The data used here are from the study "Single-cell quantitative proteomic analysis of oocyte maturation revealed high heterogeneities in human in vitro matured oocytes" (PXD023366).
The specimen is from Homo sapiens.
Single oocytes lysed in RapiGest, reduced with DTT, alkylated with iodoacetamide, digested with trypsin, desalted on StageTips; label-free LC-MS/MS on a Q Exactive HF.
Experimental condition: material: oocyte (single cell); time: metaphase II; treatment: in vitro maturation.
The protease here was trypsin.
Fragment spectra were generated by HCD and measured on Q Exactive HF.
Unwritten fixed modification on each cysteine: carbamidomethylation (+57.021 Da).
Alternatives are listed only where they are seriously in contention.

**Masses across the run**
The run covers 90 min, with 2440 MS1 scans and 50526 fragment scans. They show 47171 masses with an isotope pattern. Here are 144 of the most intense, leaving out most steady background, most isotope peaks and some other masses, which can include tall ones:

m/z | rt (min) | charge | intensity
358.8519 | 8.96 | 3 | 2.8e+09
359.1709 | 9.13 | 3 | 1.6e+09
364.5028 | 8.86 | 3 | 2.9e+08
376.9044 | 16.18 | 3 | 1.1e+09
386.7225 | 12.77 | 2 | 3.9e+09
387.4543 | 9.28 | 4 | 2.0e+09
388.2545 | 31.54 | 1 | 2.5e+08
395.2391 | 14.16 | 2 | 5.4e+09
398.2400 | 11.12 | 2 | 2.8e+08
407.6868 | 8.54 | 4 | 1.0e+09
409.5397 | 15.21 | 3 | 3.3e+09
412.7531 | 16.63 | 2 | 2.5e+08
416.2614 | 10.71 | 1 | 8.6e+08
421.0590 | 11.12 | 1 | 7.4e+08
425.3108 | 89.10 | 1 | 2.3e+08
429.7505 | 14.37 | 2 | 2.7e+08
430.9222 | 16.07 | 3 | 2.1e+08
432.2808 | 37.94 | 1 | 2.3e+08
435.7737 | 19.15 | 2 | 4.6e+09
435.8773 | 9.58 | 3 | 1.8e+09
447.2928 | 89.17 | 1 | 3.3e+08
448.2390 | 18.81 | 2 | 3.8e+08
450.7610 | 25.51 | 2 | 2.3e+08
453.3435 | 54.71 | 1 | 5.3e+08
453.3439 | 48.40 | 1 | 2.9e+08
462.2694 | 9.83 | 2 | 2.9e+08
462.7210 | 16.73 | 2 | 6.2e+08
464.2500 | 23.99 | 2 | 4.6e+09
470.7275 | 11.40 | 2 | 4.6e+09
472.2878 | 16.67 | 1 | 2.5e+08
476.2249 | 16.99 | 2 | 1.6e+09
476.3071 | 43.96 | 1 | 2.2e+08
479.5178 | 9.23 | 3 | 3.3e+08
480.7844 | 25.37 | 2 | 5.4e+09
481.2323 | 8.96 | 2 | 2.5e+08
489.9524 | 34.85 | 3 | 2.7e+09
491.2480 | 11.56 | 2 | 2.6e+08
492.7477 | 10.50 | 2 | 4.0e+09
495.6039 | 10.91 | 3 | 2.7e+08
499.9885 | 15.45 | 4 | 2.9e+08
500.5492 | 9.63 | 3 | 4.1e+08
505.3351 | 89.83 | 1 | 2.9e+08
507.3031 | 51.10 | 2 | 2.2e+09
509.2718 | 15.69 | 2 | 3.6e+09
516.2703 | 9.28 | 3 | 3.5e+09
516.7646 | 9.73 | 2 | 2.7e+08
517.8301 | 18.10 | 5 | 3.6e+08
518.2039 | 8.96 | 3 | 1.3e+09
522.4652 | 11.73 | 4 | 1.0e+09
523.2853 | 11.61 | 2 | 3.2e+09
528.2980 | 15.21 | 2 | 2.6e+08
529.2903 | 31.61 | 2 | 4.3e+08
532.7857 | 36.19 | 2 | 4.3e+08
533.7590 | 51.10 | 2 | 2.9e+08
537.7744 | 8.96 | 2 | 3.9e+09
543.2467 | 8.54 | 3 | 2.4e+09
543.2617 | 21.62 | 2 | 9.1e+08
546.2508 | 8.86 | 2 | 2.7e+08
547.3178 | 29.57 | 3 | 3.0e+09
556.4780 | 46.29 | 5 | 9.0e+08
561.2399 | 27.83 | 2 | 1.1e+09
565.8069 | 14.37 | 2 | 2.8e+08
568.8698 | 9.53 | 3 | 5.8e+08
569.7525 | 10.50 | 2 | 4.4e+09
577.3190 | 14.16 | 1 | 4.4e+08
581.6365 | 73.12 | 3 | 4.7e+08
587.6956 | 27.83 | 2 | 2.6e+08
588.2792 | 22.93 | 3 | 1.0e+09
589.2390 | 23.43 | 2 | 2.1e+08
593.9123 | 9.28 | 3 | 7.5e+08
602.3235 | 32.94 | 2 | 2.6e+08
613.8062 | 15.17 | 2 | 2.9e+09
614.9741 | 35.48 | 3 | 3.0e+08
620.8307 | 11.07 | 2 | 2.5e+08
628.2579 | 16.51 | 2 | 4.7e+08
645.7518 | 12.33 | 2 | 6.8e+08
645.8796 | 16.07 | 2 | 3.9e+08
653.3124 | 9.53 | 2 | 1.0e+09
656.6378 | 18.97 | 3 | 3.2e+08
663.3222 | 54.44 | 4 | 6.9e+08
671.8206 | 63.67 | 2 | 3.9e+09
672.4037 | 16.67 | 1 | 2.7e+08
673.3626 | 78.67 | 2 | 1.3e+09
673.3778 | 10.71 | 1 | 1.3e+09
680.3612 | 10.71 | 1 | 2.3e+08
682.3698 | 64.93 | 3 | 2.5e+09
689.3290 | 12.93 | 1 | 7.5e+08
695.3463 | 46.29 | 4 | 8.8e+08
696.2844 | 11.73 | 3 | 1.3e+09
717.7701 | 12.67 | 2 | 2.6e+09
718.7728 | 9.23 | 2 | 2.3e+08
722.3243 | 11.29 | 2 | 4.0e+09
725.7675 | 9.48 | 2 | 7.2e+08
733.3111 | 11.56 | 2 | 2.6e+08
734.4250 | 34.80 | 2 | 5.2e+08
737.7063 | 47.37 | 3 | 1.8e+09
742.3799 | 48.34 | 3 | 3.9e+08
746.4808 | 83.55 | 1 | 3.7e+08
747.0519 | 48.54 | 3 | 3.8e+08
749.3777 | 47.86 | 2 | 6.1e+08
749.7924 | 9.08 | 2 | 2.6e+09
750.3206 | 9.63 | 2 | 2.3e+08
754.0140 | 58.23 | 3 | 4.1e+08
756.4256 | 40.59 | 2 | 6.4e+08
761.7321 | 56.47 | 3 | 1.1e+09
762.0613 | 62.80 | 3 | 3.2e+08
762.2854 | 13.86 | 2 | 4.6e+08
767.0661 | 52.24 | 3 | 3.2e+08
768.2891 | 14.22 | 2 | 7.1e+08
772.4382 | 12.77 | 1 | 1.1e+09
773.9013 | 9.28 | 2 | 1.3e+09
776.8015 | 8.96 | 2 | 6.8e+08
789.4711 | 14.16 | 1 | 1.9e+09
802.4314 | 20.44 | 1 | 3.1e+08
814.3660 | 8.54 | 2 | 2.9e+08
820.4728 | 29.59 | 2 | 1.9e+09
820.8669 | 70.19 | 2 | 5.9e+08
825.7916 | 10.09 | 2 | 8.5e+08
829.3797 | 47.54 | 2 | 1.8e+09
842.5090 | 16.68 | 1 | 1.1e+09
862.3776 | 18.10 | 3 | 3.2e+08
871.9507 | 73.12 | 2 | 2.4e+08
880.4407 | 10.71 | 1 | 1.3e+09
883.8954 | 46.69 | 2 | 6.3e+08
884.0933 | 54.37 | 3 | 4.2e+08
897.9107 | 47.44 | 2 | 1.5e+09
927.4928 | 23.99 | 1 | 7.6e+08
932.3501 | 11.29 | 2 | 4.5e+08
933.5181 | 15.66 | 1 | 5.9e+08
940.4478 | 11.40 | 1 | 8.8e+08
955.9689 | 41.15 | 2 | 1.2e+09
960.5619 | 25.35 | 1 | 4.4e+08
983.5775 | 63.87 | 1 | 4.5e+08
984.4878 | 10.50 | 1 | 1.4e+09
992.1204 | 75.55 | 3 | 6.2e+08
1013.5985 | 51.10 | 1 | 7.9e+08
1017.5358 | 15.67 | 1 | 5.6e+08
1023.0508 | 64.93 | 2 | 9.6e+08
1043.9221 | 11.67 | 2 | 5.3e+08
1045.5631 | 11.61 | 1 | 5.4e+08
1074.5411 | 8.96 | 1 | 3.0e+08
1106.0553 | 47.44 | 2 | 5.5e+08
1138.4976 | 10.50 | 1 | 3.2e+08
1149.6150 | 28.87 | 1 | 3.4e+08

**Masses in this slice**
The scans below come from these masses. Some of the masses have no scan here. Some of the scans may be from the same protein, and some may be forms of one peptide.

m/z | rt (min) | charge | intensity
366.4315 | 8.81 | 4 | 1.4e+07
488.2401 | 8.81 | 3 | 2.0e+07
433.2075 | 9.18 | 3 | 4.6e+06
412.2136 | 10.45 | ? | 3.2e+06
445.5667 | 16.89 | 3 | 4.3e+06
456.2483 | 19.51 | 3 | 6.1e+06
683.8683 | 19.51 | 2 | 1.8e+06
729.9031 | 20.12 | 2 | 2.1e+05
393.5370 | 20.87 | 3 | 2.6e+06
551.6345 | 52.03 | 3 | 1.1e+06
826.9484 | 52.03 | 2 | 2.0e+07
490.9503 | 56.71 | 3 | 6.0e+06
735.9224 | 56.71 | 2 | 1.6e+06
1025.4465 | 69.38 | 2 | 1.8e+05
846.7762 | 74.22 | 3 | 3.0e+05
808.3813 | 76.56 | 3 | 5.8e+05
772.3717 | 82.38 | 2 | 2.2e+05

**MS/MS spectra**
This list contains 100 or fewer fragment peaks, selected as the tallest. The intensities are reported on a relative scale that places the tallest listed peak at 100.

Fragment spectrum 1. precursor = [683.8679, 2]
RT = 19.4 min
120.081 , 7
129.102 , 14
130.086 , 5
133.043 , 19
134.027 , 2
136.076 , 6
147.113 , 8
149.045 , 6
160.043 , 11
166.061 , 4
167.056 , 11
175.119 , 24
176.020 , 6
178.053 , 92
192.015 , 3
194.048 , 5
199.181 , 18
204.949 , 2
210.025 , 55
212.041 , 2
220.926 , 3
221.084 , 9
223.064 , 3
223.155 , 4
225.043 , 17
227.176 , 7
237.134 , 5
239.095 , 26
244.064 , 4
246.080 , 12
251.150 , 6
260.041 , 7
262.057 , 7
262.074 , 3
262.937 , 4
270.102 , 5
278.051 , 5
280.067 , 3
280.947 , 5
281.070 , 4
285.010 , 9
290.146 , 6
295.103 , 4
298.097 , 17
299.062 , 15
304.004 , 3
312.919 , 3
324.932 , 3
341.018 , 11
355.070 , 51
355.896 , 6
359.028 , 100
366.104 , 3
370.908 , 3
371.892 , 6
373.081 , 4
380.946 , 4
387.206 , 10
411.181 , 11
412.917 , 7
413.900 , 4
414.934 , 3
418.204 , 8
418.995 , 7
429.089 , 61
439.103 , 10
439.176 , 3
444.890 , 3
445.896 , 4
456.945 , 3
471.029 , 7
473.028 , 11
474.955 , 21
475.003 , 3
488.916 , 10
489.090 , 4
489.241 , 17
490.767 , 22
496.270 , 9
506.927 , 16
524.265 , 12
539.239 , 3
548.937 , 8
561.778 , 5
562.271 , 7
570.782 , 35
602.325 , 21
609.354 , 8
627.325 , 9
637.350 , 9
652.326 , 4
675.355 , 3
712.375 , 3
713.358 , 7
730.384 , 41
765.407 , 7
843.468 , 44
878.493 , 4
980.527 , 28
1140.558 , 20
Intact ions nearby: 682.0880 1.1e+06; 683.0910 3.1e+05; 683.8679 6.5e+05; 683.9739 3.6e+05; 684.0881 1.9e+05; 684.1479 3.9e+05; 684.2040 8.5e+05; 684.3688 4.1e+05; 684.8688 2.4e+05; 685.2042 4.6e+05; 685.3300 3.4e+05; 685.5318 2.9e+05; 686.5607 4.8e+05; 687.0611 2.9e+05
Assignments: 175.12: y1, 290.15: y2, 418.20: y3, 489.24: y4, 602.33: y5, 730.38: y6, 843.47: y7, 980.53: y8, 490.77: y8^2, 1140.56: y9, 570.78: y9^2, 627.33: y10^2, 227.18: b2, 387.21: b3, 524.27: b4, 637.35: b5, 765.41: b6, 878.49: b7, 712.38: y6-H2O, 713.36: y6-NH3, 561.78: y9-H2O^2, 562.27: y9-NH3^2, 199.18: a2, 496.27: a4, 609.35: a5, 675.36: prec-NH3^2, 411.18: int LCH, 539.24: int CHLQ, 133.04: imm. C(cam)
Shortlist:
#1 LLCHLQLAQDR 0.99
Source protein: Cyclin-I2 (CCNI2, Q6ZMN8)

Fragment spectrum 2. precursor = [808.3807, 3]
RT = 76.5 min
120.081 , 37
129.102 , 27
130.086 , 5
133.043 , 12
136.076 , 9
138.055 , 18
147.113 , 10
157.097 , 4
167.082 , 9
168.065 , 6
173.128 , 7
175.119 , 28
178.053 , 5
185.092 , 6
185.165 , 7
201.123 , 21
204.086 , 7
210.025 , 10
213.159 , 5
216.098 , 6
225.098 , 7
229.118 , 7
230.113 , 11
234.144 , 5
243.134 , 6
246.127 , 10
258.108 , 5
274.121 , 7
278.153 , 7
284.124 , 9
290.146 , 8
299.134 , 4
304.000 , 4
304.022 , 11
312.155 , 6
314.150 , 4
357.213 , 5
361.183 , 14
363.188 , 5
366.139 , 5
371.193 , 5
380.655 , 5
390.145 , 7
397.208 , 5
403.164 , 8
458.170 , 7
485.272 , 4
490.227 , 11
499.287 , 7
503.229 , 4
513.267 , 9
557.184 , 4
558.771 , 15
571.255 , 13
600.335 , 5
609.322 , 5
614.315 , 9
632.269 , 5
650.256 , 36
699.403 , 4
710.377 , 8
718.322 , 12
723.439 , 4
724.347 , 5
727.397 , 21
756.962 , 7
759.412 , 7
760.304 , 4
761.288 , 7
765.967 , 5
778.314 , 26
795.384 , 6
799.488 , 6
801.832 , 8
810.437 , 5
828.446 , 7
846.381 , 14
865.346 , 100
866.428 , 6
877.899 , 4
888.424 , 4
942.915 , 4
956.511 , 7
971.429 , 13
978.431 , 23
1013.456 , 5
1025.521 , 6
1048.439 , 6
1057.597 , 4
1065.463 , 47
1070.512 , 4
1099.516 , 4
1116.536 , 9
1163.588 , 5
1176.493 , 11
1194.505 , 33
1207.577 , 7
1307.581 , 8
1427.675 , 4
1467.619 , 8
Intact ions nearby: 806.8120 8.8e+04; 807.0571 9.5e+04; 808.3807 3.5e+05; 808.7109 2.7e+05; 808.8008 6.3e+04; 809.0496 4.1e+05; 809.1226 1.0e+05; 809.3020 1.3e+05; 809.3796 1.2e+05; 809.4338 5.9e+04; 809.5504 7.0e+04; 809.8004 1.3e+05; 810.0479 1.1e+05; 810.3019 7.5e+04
Assignments: 175.12: y1, 290.15: y2, 361.18: y3, 490.23: y4, 650.26: y5, 778.31: y6, 865.35: y7, 978.43: y8, 1065.46: y9, 1194.51: y10, 1307.58: y11, 1467.62: y12, 229.12: b2, 357.21: b3, 485.27: b4, 614.32: b5, 727.40: b6, 828.45: b7, 956.51: b8, 1116.54: b9, 558.77: b9^2, 760.30: y6-H2O, 761.29: y6-NH3, 380.66: y6-H2O^2, 1048.44: y9-NH3, 1176.49: y10-H2O, 710.38: b6-NH3, 810.44: b7-H2O, 1099.52: b9-NH3, 1427.68: b12-H2O, 201.12: a2, 699.40: a6, 216.10: int SQ, 230.11: int TQ, 243.13: int EI, 246.13: int CL-CO, 258.11: int QE, 274.12: int CL, 371.19: int QEI, 390.15: int TQC, 403.16: int CLE, 499.29: int LKQE, 503.23: int ITQC, 133.04: imm. C(cam)
Shortlist:
#1 DLKQEITQCLESLSQCEADR 0.99
Source protein: NACHT, LRR and PYD domains-containing protein 9 (NLRP9, Q7RTR0)

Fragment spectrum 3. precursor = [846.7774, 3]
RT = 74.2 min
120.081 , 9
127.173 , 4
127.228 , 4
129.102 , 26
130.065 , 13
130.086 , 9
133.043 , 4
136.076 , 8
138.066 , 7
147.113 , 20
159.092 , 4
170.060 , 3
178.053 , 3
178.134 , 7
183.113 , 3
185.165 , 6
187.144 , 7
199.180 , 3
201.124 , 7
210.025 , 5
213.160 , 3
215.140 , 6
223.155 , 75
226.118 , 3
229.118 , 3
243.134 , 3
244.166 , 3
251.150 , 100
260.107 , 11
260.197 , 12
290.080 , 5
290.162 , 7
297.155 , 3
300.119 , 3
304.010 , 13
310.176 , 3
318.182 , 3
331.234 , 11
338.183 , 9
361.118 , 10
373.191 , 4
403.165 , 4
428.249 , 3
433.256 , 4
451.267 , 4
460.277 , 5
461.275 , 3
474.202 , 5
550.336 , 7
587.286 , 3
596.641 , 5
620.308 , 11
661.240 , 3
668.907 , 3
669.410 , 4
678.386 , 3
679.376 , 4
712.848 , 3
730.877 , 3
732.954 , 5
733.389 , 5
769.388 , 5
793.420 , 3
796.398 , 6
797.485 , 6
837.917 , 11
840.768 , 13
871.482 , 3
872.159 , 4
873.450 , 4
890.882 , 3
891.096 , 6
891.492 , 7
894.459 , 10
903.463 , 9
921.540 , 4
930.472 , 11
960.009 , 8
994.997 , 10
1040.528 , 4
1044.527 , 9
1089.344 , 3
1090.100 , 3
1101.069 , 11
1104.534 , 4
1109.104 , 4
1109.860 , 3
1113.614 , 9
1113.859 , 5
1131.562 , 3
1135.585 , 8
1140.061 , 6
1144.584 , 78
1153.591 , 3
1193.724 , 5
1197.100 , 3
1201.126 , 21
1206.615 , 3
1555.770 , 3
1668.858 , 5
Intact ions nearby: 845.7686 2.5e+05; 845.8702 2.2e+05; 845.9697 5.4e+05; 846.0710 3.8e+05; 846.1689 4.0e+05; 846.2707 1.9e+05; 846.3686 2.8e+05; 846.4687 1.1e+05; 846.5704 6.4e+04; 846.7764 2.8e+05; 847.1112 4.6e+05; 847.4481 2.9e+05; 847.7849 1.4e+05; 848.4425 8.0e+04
Assignments: 147.11: y1, 260.20: y2, 331.23: y3, 460.28: y4, 620.31: y5, 733.39: y6, 1135.59: y10, 873.45: y15^2, 930.47: y16^2, 995.00: y17^2, 1044.53: y18^2, 1101.07: y19^2, 1144.58: y20^2, 1201.13: y21^2, 251.15: b2, 338.18: b3, 451.27: b4, 550.34: b5, 679.38: b6, 793.42: b7, 730.88: b13^2, 796.40: b14^2, 903.46: b16^2, 960.01: b17^2, 1104.53: b19^2, 1140.06: b20^2, 129.10: y1-H2O, 130.09: y1-NH3, 433.26: b4-H2O, 837.92: b15-H2O^2, 894.46: b16-H2O^2, 223.16: a2, 840.77: prec-H2O^3, 183.11: int LS-H2O, 185.17: int LV-CO, 187.14: int TL-CO, 201.12: int LS, 213.16: int LV, 215.14: int TL, 229.12: int VE, 290.08: int CE, 361.12: int CEA, 403.17: int LCE, 474.20: int LCEA, 133.04: imm. C(cam)
Shortlist:
#1 HLSLVENPLRDEGMTLLCEALK 0.99
Source protein: NACHT, LRR and PYD domains-containing protein 9 (NLRP9, Q7RTR0)

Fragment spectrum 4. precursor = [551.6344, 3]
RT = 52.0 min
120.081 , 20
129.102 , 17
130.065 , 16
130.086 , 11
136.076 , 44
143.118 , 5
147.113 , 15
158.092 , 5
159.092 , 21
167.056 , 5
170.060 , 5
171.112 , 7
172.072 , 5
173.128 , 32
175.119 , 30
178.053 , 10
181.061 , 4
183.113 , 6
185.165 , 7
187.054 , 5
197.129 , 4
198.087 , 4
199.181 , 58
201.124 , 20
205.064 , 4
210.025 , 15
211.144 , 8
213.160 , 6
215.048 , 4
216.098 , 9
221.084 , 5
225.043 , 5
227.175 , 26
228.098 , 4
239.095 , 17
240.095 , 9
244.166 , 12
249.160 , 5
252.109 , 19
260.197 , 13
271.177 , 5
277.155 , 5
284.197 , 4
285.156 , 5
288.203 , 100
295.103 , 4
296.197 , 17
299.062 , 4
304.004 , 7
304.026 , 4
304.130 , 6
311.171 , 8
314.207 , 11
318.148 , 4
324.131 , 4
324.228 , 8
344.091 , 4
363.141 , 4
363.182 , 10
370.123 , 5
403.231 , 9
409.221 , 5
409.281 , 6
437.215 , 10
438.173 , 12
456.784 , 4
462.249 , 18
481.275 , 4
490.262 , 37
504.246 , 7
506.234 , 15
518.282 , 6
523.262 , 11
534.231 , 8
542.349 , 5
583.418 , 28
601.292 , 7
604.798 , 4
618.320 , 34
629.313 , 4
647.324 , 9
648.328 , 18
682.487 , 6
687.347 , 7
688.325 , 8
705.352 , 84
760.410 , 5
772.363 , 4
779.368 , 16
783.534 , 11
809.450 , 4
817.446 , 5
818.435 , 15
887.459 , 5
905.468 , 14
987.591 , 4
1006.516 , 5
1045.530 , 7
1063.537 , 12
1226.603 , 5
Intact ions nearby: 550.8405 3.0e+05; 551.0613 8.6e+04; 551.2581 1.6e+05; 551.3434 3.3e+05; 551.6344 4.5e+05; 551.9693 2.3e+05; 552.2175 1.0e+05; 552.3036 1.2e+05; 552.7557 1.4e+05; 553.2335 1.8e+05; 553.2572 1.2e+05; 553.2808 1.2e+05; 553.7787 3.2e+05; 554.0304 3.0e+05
Assignments: 175.12: y1, 288.20: y2, 403.23: y3, 490.26: y4, 618.32: y5, 705.35: y6, 818.44: y7, 905.47: y8, 1006.52: y9, 1063.54: y10, 1226.60: y11, 227.18: b2, 314.21: b3, 158.09: y1-NH3, 271.18: y2-NH3, 601.29: y5-NH3, 687.35: y6-H2O, 688.33: y6-NH3, 887.46: y8-H2O, 1045.53: y10-H2O, 523.26: y10-H2O^2, 604.80: y11-H2O^2, 296.20: b3-H2O, 409.28: b4-H2O, 817.45: b8-H2O, 199.18: a2, 173.13: int LS-CO, 183.11: int LS-H2O, 198.09: int SQ-H2O, 201.12: int LS, 216.10: int SQ, 249.16: int LY-CO, 277.16: int LY, 136.08: imm. Y
Shortlist:
#1 LLSLYGTSLSQSDIR 0.99
Source protein: NACHT, LRR and PYD domains-containing protein 9 (NLRP9, Q7RTR0)
Probably co-isolated: LGM[Oxidation]TVPLILK, charge 2, m/z 550.84; its peaks: 147.11: y1, 171.11: b2, 260.20: y2, 318.15: b3, 583.42: y5, 682.49: y6, 783.53: y7, 987.59: y9

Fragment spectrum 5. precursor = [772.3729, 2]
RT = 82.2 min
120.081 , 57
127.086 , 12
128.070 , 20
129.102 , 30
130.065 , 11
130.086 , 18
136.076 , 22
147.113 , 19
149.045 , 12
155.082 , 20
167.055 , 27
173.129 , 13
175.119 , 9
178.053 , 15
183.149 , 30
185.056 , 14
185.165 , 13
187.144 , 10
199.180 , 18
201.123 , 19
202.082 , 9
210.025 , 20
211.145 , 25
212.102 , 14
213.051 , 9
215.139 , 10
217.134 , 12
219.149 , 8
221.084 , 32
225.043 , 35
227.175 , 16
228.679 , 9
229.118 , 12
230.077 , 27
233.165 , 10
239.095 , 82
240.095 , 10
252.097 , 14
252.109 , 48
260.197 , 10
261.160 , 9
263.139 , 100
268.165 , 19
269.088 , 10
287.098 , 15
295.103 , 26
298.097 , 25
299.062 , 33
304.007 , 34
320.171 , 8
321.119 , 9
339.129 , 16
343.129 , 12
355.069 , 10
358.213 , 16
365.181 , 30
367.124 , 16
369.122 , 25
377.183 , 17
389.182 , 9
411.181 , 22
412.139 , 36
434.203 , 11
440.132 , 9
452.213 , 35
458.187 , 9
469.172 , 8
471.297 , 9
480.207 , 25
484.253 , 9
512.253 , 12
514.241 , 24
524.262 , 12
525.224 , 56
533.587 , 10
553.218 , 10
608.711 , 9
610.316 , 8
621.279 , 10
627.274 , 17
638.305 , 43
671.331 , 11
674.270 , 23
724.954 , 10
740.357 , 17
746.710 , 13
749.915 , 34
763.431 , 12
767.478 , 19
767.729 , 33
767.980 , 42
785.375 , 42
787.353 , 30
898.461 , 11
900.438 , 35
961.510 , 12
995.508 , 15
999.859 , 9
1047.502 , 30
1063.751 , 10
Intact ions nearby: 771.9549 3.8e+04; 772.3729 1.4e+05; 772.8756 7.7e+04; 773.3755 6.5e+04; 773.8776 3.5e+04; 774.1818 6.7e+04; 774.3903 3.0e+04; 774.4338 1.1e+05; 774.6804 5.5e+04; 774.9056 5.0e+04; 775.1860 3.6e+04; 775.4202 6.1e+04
Assignments: 263.14: y2, 377.18: y3, 514.24: y4, 674.27: y5, 787.35: y6, 900.44: y7, 1047.50: y8, 524.26: y8^2, 230.08: b2, 287.10: b3, 213.05: b2-NH3, 269.09: b3-H2O, 367.12: b4-NH3, 480.21: b5-NH3, 627.27: b6-NH3, 740.36: b7-NH3, 202.08: a2, 268.17: int GPL, 358.21: int PLF, 411.18: int LCH, 412.14: int CHN, 471.30: int PLFI, 525.22: int LCHN, 120.08: imm. F
Shortlist:
#1 DNGPLFILCHNPF 0.99
Source protein: NACHT, LRR and PYD domains-containing protein 9 (NLRP9, Q7RTR0)

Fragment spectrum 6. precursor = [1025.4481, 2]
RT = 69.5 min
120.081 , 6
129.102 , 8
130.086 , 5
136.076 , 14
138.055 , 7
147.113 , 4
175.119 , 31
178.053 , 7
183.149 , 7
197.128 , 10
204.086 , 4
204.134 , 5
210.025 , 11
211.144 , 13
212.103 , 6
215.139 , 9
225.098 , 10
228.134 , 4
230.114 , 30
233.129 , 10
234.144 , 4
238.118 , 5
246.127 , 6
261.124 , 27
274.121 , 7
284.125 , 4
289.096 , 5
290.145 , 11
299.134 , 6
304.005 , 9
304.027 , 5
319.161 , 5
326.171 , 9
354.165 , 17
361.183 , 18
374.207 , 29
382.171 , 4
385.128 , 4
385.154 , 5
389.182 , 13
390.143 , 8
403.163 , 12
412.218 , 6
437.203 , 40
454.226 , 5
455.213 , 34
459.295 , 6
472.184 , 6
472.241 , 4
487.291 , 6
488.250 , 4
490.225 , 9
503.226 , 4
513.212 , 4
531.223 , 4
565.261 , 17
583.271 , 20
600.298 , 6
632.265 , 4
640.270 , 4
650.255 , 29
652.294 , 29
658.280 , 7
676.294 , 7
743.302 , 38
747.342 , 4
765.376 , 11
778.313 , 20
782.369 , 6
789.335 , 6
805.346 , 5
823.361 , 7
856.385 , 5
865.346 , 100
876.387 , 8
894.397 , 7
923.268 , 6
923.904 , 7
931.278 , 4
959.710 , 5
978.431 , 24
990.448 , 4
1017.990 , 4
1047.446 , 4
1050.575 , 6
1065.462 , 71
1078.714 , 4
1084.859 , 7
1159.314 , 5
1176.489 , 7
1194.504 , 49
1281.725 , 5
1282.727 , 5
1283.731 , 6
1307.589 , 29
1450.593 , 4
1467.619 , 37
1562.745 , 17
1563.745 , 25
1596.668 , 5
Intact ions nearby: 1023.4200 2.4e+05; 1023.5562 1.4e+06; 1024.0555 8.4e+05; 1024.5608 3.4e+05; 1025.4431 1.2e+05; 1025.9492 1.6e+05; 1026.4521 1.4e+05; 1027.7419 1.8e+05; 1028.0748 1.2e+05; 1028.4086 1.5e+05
Relative to scan 2, the neutral mass is about 373.24 Da lighter. Shared peaks include scan 2's y5, y6, y7, y8, y9, y10, y11 and y12. Shifted by that mass: scan 2's b6 to 354.17 (b3 here), b7 to 455.21 (b4 here), b8 to 583.27 (b5 here), b9 to 743.30 (b6 here).
Assignments: 175.12: y1, 290.15: y2, 361.18: y3, 490.23: y4, 650.26: y5, 778.31: y6, 865.35: y7, 978.43: y8, 1065.46: y9, 1194.50: y10, 1307.59: y11, 1467.62: y12, 354.17: b3, 455.21: b4, 583.27: b5, 743.30: b6, 856.39: b7, 1047.45: y9-H2O, 1176.49: y10-H2O, 1450.59: y12-NH3, 789.34: y13-H2O^2, 437.20: b4-H2O, 565.26: b5-H2O, 326.17: a3, 197.13: int IT-H2O, 212.10: int TQ-H2O, 215.14: int IT, 230.11: int TQ, 246.13: int CL-CO, 274.12: int CL, 289.10: int QC, 385.15: int CLE-H2O, 390.14: int TQC, 403.16: int CLE, 472.24: int EITQ, 503.23: int ITQC, 531.22: int QCLE
Shortlist:
#1 [Gln->pyro-Glu]-QEITQCLESLSQCEADR 0.99
Source protein: NACHT, LRR and PYD domains-containing protein 9 (NLRP9, Q7RTR0)

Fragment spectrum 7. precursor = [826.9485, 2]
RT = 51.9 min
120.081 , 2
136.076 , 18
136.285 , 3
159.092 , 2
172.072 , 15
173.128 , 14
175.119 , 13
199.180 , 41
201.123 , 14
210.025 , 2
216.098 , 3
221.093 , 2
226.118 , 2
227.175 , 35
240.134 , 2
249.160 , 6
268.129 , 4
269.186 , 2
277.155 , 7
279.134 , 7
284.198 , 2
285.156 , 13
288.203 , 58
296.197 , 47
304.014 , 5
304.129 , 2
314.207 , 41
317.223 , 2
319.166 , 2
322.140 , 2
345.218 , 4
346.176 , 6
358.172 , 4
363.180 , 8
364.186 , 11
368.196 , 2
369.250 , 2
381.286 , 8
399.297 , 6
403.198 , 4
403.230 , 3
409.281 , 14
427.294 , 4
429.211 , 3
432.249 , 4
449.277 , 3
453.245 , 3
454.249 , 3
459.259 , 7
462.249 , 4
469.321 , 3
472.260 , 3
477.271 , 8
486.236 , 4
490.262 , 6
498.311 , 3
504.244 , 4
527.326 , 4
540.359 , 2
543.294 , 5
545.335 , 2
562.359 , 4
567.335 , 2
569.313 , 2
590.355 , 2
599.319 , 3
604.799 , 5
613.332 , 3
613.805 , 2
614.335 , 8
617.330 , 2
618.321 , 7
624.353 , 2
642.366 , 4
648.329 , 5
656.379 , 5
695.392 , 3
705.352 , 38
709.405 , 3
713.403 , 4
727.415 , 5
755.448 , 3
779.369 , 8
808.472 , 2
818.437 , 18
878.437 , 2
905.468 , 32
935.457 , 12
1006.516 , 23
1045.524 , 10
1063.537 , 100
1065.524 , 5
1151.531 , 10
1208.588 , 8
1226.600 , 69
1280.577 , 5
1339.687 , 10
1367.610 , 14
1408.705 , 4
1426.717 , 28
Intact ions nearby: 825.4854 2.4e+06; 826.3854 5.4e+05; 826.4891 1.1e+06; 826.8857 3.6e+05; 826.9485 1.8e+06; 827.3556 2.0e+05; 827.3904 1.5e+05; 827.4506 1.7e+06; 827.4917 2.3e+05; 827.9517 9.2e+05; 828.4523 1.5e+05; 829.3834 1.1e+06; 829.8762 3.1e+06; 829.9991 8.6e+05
The same neutral mass as scan 4, in a different charge state and at about the same time. Recurring here: scan 4's y4, y5, y6, y7, y8, y9, y10 and y11.
Assignments: 175.12: y1, 288.20: y2, 403.23: y3, 490.26: y4, 618.32: y5, 705.35: y6, 818.44: y7, 905.47: y8, 1006.52: y9, 1063.54: y10, 1226.60: y11, 613.81: y11^2, 1339.69: y12, 1426.72: y13, 227.18: b2, 314.21: b3, 427.29: b4, 590.36: b5, 1045.52: y10-H2O, 1208.59: y11-H2O, 604.80: y11-H2O^2, 1408.71: y13-H2O, 296.20: b3-H2O, 409.28: b4-H2O, 199.18: a2, 399.30: a4, 562.36: a5, 173.13: int LS-CO, 201.12: int LS, 216.10: int SQ, 221.09: int YG, 249.16: int LY-CO, 277.16: int LY, 304.13: int YGT-H2O, 322.14: int YGT, 346.18: int SLY-H2O, 364.19: int SLY, 477.27: int LSLY, 136.08: imm. Y
Shortlist:
#1 LLSLYGTSLSQSDIR 0.99
Source protein: NACHT, LRR and PYD domains-containing protein 9 (NLRP9, Q7RTR0)

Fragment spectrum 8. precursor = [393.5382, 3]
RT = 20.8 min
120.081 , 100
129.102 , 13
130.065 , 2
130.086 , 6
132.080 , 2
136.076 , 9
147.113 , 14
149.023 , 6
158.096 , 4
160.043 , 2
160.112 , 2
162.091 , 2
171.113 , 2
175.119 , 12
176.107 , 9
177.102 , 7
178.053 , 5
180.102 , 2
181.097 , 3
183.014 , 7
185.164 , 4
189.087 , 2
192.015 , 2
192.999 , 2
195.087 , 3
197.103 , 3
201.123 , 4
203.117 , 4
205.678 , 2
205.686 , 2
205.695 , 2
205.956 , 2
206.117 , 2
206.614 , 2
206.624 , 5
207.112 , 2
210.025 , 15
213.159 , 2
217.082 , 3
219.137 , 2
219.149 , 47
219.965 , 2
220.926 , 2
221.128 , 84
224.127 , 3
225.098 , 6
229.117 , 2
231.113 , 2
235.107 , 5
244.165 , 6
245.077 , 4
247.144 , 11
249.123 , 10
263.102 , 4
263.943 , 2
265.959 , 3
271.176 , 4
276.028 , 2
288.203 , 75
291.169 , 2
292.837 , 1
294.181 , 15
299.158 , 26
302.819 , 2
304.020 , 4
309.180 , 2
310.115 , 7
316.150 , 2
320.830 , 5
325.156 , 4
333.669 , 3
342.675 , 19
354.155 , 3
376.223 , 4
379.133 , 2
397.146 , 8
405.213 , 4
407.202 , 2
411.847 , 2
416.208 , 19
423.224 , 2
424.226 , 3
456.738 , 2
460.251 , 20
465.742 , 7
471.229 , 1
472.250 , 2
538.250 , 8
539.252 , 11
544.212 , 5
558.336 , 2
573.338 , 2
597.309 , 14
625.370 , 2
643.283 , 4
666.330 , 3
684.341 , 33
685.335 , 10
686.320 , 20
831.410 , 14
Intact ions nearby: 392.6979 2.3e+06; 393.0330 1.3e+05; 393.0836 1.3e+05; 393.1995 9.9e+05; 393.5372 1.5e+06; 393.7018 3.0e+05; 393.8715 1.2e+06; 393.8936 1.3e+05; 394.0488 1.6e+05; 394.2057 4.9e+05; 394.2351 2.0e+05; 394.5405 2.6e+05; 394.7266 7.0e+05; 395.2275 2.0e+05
Assignments: 175.12: y1, 288.20: y2, 460.25: y4, 597.31: y5, 299.16: y5^2, 684.34: y6, 342.68: y6^2, 831.41: y7, 416.21: y7^2, 465.74: y8^2, 249.12: b2, 271.18: y2-NH3, 666.33: y6-H2O, 333.67: y6-H2O^2, 407.20: y7-H2O^2, 456.74: y8-H2O^2, 231.11: b2-H2O, 221.13: a2, 195.09: int HG, 197.10: int SH-CO, 201.12: int DL-CO, 207.11: int FS-CO, 219.15: int FV-CO, 225.10: int SH, 229.12: int DL, 235.11: int FS, 247.14: int FV, 310.12: int HGD, 397.15: int SHGD, 120.08: imm. F
Shortlist:
#1 TFVFSHGDLR 0.99
Source protein: NACHT, LRR and PYD domains-containing protein 9 (NLRP9, Q7RTR0)

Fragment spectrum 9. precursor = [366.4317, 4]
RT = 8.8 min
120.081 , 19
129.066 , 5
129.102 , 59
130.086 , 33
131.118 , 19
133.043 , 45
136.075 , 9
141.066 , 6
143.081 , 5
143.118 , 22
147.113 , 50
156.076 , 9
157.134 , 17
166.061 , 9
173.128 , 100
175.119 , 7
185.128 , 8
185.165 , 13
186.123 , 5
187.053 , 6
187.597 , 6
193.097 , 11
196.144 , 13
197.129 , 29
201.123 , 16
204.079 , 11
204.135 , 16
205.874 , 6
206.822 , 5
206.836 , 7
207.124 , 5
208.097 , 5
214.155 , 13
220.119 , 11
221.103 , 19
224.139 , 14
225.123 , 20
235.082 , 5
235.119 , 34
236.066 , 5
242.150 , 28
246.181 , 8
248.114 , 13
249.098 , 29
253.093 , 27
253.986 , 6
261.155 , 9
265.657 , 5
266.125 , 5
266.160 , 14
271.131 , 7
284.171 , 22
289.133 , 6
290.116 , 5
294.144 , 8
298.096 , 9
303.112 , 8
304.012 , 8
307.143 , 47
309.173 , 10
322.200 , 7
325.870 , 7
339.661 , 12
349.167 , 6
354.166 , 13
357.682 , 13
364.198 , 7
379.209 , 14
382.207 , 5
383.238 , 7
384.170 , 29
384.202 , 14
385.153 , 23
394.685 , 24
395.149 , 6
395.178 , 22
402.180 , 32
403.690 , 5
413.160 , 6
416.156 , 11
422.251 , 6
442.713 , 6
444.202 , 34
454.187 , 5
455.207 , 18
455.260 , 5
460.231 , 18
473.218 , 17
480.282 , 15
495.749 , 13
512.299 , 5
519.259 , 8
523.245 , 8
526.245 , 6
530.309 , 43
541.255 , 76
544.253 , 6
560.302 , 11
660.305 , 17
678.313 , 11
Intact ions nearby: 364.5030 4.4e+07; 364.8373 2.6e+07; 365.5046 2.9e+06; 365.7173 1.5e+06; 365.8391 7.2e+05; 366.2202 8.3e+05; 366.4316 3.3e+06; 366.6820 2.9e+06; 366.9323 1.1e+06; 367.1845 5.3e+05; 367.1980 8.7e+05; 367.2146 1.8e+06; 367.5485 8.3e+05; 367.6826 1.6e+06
Assignments: 147.11: y1, 307.14: y2, 444.20: y3, 541.26: y4, 271.13: y4^2, 678.31: y5, 339.66: y5^2, 403.69: y6^2, 460.23: y7^2, 495.75: y8^2, 242.15: b2, 402.18: b3, 473.22: b4, 544.25: b5, 129.10: y1-H2O, 130.09: y1-NH3, 289.13: y2-H2O, 290.12: y2-NH3, 523.25: y4-H2O, 395.18: y6-NH3^2, 224.14: b2-H2O, 225.12: b2-NH3, 384.17: b3-H2O, 385.15: b3-NH3, 455.21: b4-H2O, 526.25: b5-H2O, 214.16: a2, 303.11: int CAA, 379.21: int LQH, 395.15: int PHC, 133.04: imm. C(cam)
Shortlist:
#1 QLCAALQHPHCK 0.99
Source protein: NACHT, LRR and PYD domains-containing protein 9 (NLRP9, Q7RTR0)

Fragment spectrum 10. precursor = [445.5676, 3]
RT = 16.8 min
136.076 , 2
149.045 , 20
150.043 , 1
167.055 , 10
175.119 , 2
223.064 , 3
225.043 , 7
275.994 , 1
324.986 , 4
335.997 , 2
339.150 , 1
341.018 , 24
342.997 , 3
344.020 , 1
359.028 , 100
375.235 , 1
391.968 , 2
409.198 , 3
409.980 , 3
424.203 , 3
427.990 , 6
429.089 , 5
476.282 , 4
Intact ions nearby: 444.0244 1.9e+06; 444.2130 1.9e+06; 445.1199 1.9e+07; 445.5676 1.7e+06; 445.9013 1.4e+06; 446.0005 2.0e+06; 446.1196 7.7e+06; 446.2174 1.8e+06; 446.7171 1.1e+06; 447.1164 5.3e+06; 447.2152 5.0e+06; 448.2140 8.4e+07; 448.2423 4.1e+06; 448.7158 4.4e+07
Assignments: 175.12: y1, 375.24: y3, 476.28: y4, 136.08: imm. Y
Shortlist:
#1 YLHCATITSLR 0.90
Source protein: Cyclin-I2 (CCNI2, Q6ZMN8)

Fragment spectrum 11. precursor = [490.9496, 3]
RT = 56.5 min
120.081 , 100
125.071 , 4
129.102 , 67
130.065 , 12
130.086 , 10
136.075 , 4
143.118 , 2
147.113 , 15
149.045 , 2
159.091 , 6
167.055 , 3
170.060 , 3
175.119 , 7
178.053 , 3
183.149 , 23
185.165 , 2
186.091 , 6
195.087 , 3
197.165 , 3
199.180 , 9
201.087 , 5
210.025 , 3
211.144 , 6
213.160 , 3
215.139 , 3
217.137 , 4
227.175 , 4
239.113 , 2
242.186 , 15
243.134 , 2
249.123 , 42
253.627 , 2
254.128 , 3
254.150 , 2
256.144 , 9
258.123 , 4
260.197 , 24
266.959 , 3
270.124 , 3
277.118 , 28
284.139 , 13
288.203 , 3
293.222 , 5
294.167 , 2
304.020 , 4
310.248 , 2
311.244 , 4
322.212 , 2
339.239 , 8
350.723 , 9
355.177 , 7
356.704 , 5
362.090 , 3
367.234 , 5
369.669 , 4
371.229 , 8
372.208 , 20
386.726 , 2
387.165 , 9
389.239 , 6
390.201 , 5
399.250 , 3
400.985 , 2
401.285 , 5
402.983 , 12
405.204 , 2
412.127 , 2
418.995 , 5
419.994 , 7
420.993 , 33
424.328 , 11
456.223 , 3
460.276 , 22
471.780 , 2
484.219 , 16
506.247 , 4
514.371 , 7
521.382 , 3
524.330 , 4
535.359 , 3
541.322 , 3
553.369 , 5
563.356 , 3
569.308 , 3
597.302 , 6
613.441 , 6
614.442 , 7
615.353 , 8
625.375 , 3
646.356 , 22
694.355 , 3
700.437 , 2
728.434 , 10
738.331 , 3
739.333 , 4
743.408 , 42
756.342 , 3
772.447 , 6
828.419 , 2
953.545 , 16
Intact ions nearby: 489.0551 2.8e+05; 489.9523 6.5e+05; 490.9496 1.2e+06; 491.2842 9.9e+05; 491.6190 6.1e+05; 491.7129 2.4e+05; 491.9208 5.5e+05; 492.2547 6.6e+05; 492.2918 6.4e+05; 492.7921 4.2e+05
Assignments: 147.11: y1, 260.20: y2, 389.24: y3, 460.28: y4, 646.36: y5, 743.41: y6, 372.21: y6^2, 953.55: y8, 541.32: y9^2, 277.12: b2, 390.20: b3, 615.35: b5, 728.43: b6, 129.10: y1-H2O, 130.09: y1-NH3, 242.19: y2-H2O, 371.23: y3-H2O, 249.12: a2, 700.44: a6, 183.15: int PI-CO, 201.09: int AE, 211.14: int PI, 215.14: int EL-CO, 243.13: int EL, 256.14: int PW-CO, 258.12: int WA, 284.14: int PW, 339.24: int LKP, 355.18: int PWA, 387.17: int WAE, 484.22: int PWAE, 597.30: int PWAEL, 694.36: int PIPWAE, 120.08: imm. F, 159.09: imm. W
Shortlist:
#1 FELKPIPWAELK 0.99
Source protein: NACHT, LRR and PYD domains-containing protein 9 (NLRP9, Q7RTR0)
Probably co-isolated: RHPDYSVVLLLR, charge 3, m/z 489.95; its peaks: 175.12: y1, 288.20: y2, 294.17: b2, 401.29: y3, 506.25: b4, 514.37: y4, 613.44: y5, 756.34: b6

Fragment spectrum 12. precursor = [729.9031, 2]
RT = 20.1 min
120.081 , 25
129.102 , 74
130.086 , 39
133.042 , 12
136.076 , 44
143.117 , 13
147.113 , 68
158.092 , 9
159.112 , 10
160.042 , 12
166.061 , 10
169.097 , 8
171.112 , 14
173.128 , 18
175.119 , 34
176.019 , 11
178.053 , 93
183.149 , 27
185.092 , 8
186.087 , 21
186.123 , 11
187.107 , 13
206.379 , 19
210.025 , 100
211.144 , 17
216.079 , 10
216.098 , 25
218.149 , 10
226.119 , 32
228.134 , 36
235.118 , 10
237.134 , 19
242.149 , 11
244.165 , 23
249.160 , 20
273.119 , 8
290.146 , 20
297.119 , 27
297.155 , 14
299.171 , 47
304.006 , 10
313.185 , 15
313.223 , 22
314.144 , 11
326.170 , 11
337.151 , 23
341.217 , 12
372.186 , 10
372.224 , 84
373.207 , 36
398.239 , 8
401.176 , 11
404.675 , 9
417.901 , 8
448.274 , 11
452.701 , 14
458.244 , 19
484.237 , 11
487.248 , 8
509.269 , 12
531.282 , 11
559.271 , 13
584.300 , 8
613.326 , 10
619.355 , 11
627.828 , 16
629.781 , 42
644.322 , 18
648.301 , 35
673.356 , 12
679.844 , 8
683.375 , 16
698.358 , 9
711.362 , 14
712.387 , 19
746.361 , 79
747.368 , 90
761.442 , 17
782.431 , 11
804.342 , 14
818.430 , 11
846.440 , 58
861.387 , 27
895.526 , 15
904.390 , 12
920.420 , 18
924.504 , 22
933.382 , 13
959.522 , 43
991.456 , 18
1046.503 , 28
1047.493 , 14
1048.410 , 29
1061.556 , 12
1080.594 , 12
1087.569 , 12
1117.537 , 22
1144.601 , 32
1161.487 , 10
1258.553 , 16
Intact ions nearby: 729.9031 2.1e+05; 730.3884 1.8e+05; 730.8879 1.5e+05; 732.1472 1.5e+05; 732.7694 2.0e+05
Assignments: 147.11: y1, 448.27: y4, 761.44: y7, 924.50: y8, 1061.56: y9, 531.28: y9^2, 673.36: y12^2, 171.11: b2, 299.17: b3, 398.24: b4, 698.36: b6, 129.10: y1-H2O, 130.09: y1-NH3, 372.22: y7-H2O^2, 143.12: a2, 136.08: imm. Y
Shortlist:
#1 IGQVHYALETTVK 0.99
Source protein: Leucyl-cystinyl aminopeptidase (LNPEP, Q9UIQ6)
Probably co-isolated: VSQGQLVVM[Oxidation]QPEK, charge 2, m/z 729.89; its peaks: 187.11: b2, 372.19: b4, 373.21: y3, 613.33: b6, 648.30: y5, 747.37: y6, 846.44: y7, 959.52: y8, 1144.60: y10

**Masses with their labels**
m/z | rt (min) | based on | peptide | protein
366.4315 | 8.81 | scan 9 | QLCAALQHPHCK | NLRP9
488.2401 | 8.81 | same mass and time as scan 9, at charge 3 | QLCAALQHPHCK | NLRP9
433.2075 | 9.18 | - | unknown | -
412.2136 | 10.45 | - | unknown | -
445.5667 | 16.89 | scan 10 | YLHCATITSLR | CCNI2
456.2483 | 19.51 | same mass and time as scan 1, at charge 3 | LLCHLQLAQDR | CCNI2
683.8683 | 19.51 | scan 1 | LLCHLQLAQDR | CCNI2
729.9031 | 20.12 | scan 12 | IGQVHYALETTVK | LNPEP
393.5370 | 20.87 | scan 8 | TFVFSHGDLR | NLRP9
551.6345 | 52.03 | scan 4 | LLSLYGTSLSQSDIR | NLRP9
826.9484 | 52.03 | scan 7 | LLSLYGTSLSQSDIR | NLRP9
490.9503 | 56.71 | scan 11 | FELKPIPWAELK | NLRP9
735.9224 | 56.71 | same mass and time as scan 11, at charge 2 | FELKPIPWAELK | NLRP9
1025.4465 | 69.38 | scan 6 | [Gln->pyro-Glu]-QEITQCLESLSQCEADR | NLRP9
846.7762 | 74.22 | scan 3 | HLSLVENPLRDEGMTLLCEALK | NLRP9
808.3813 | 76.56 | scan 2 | DLKQEITQCLESLSQCEADR | NLRP9
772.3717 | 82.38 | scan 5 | DNGPLFILCHNPF | NLRP9

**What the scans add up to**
- Scans 1 and 10: 2 peptides of Cyclin-I2 (CCNI2, Q6ZMN8). These scans cover residues 122-132 and 191-201 of its 369 residues.
- Scans 2, 3, 4, 5, 6, 7, 8, 9 and 11: 8 peptides of NACHT, LRR and PYD domains-containing protein 9 (NLRP9, Q7RTR0). These scans cover residues 37-48, 326-338, 407-416, 518-537, 689-703, 746-767 and 875-886 of its 991 residues.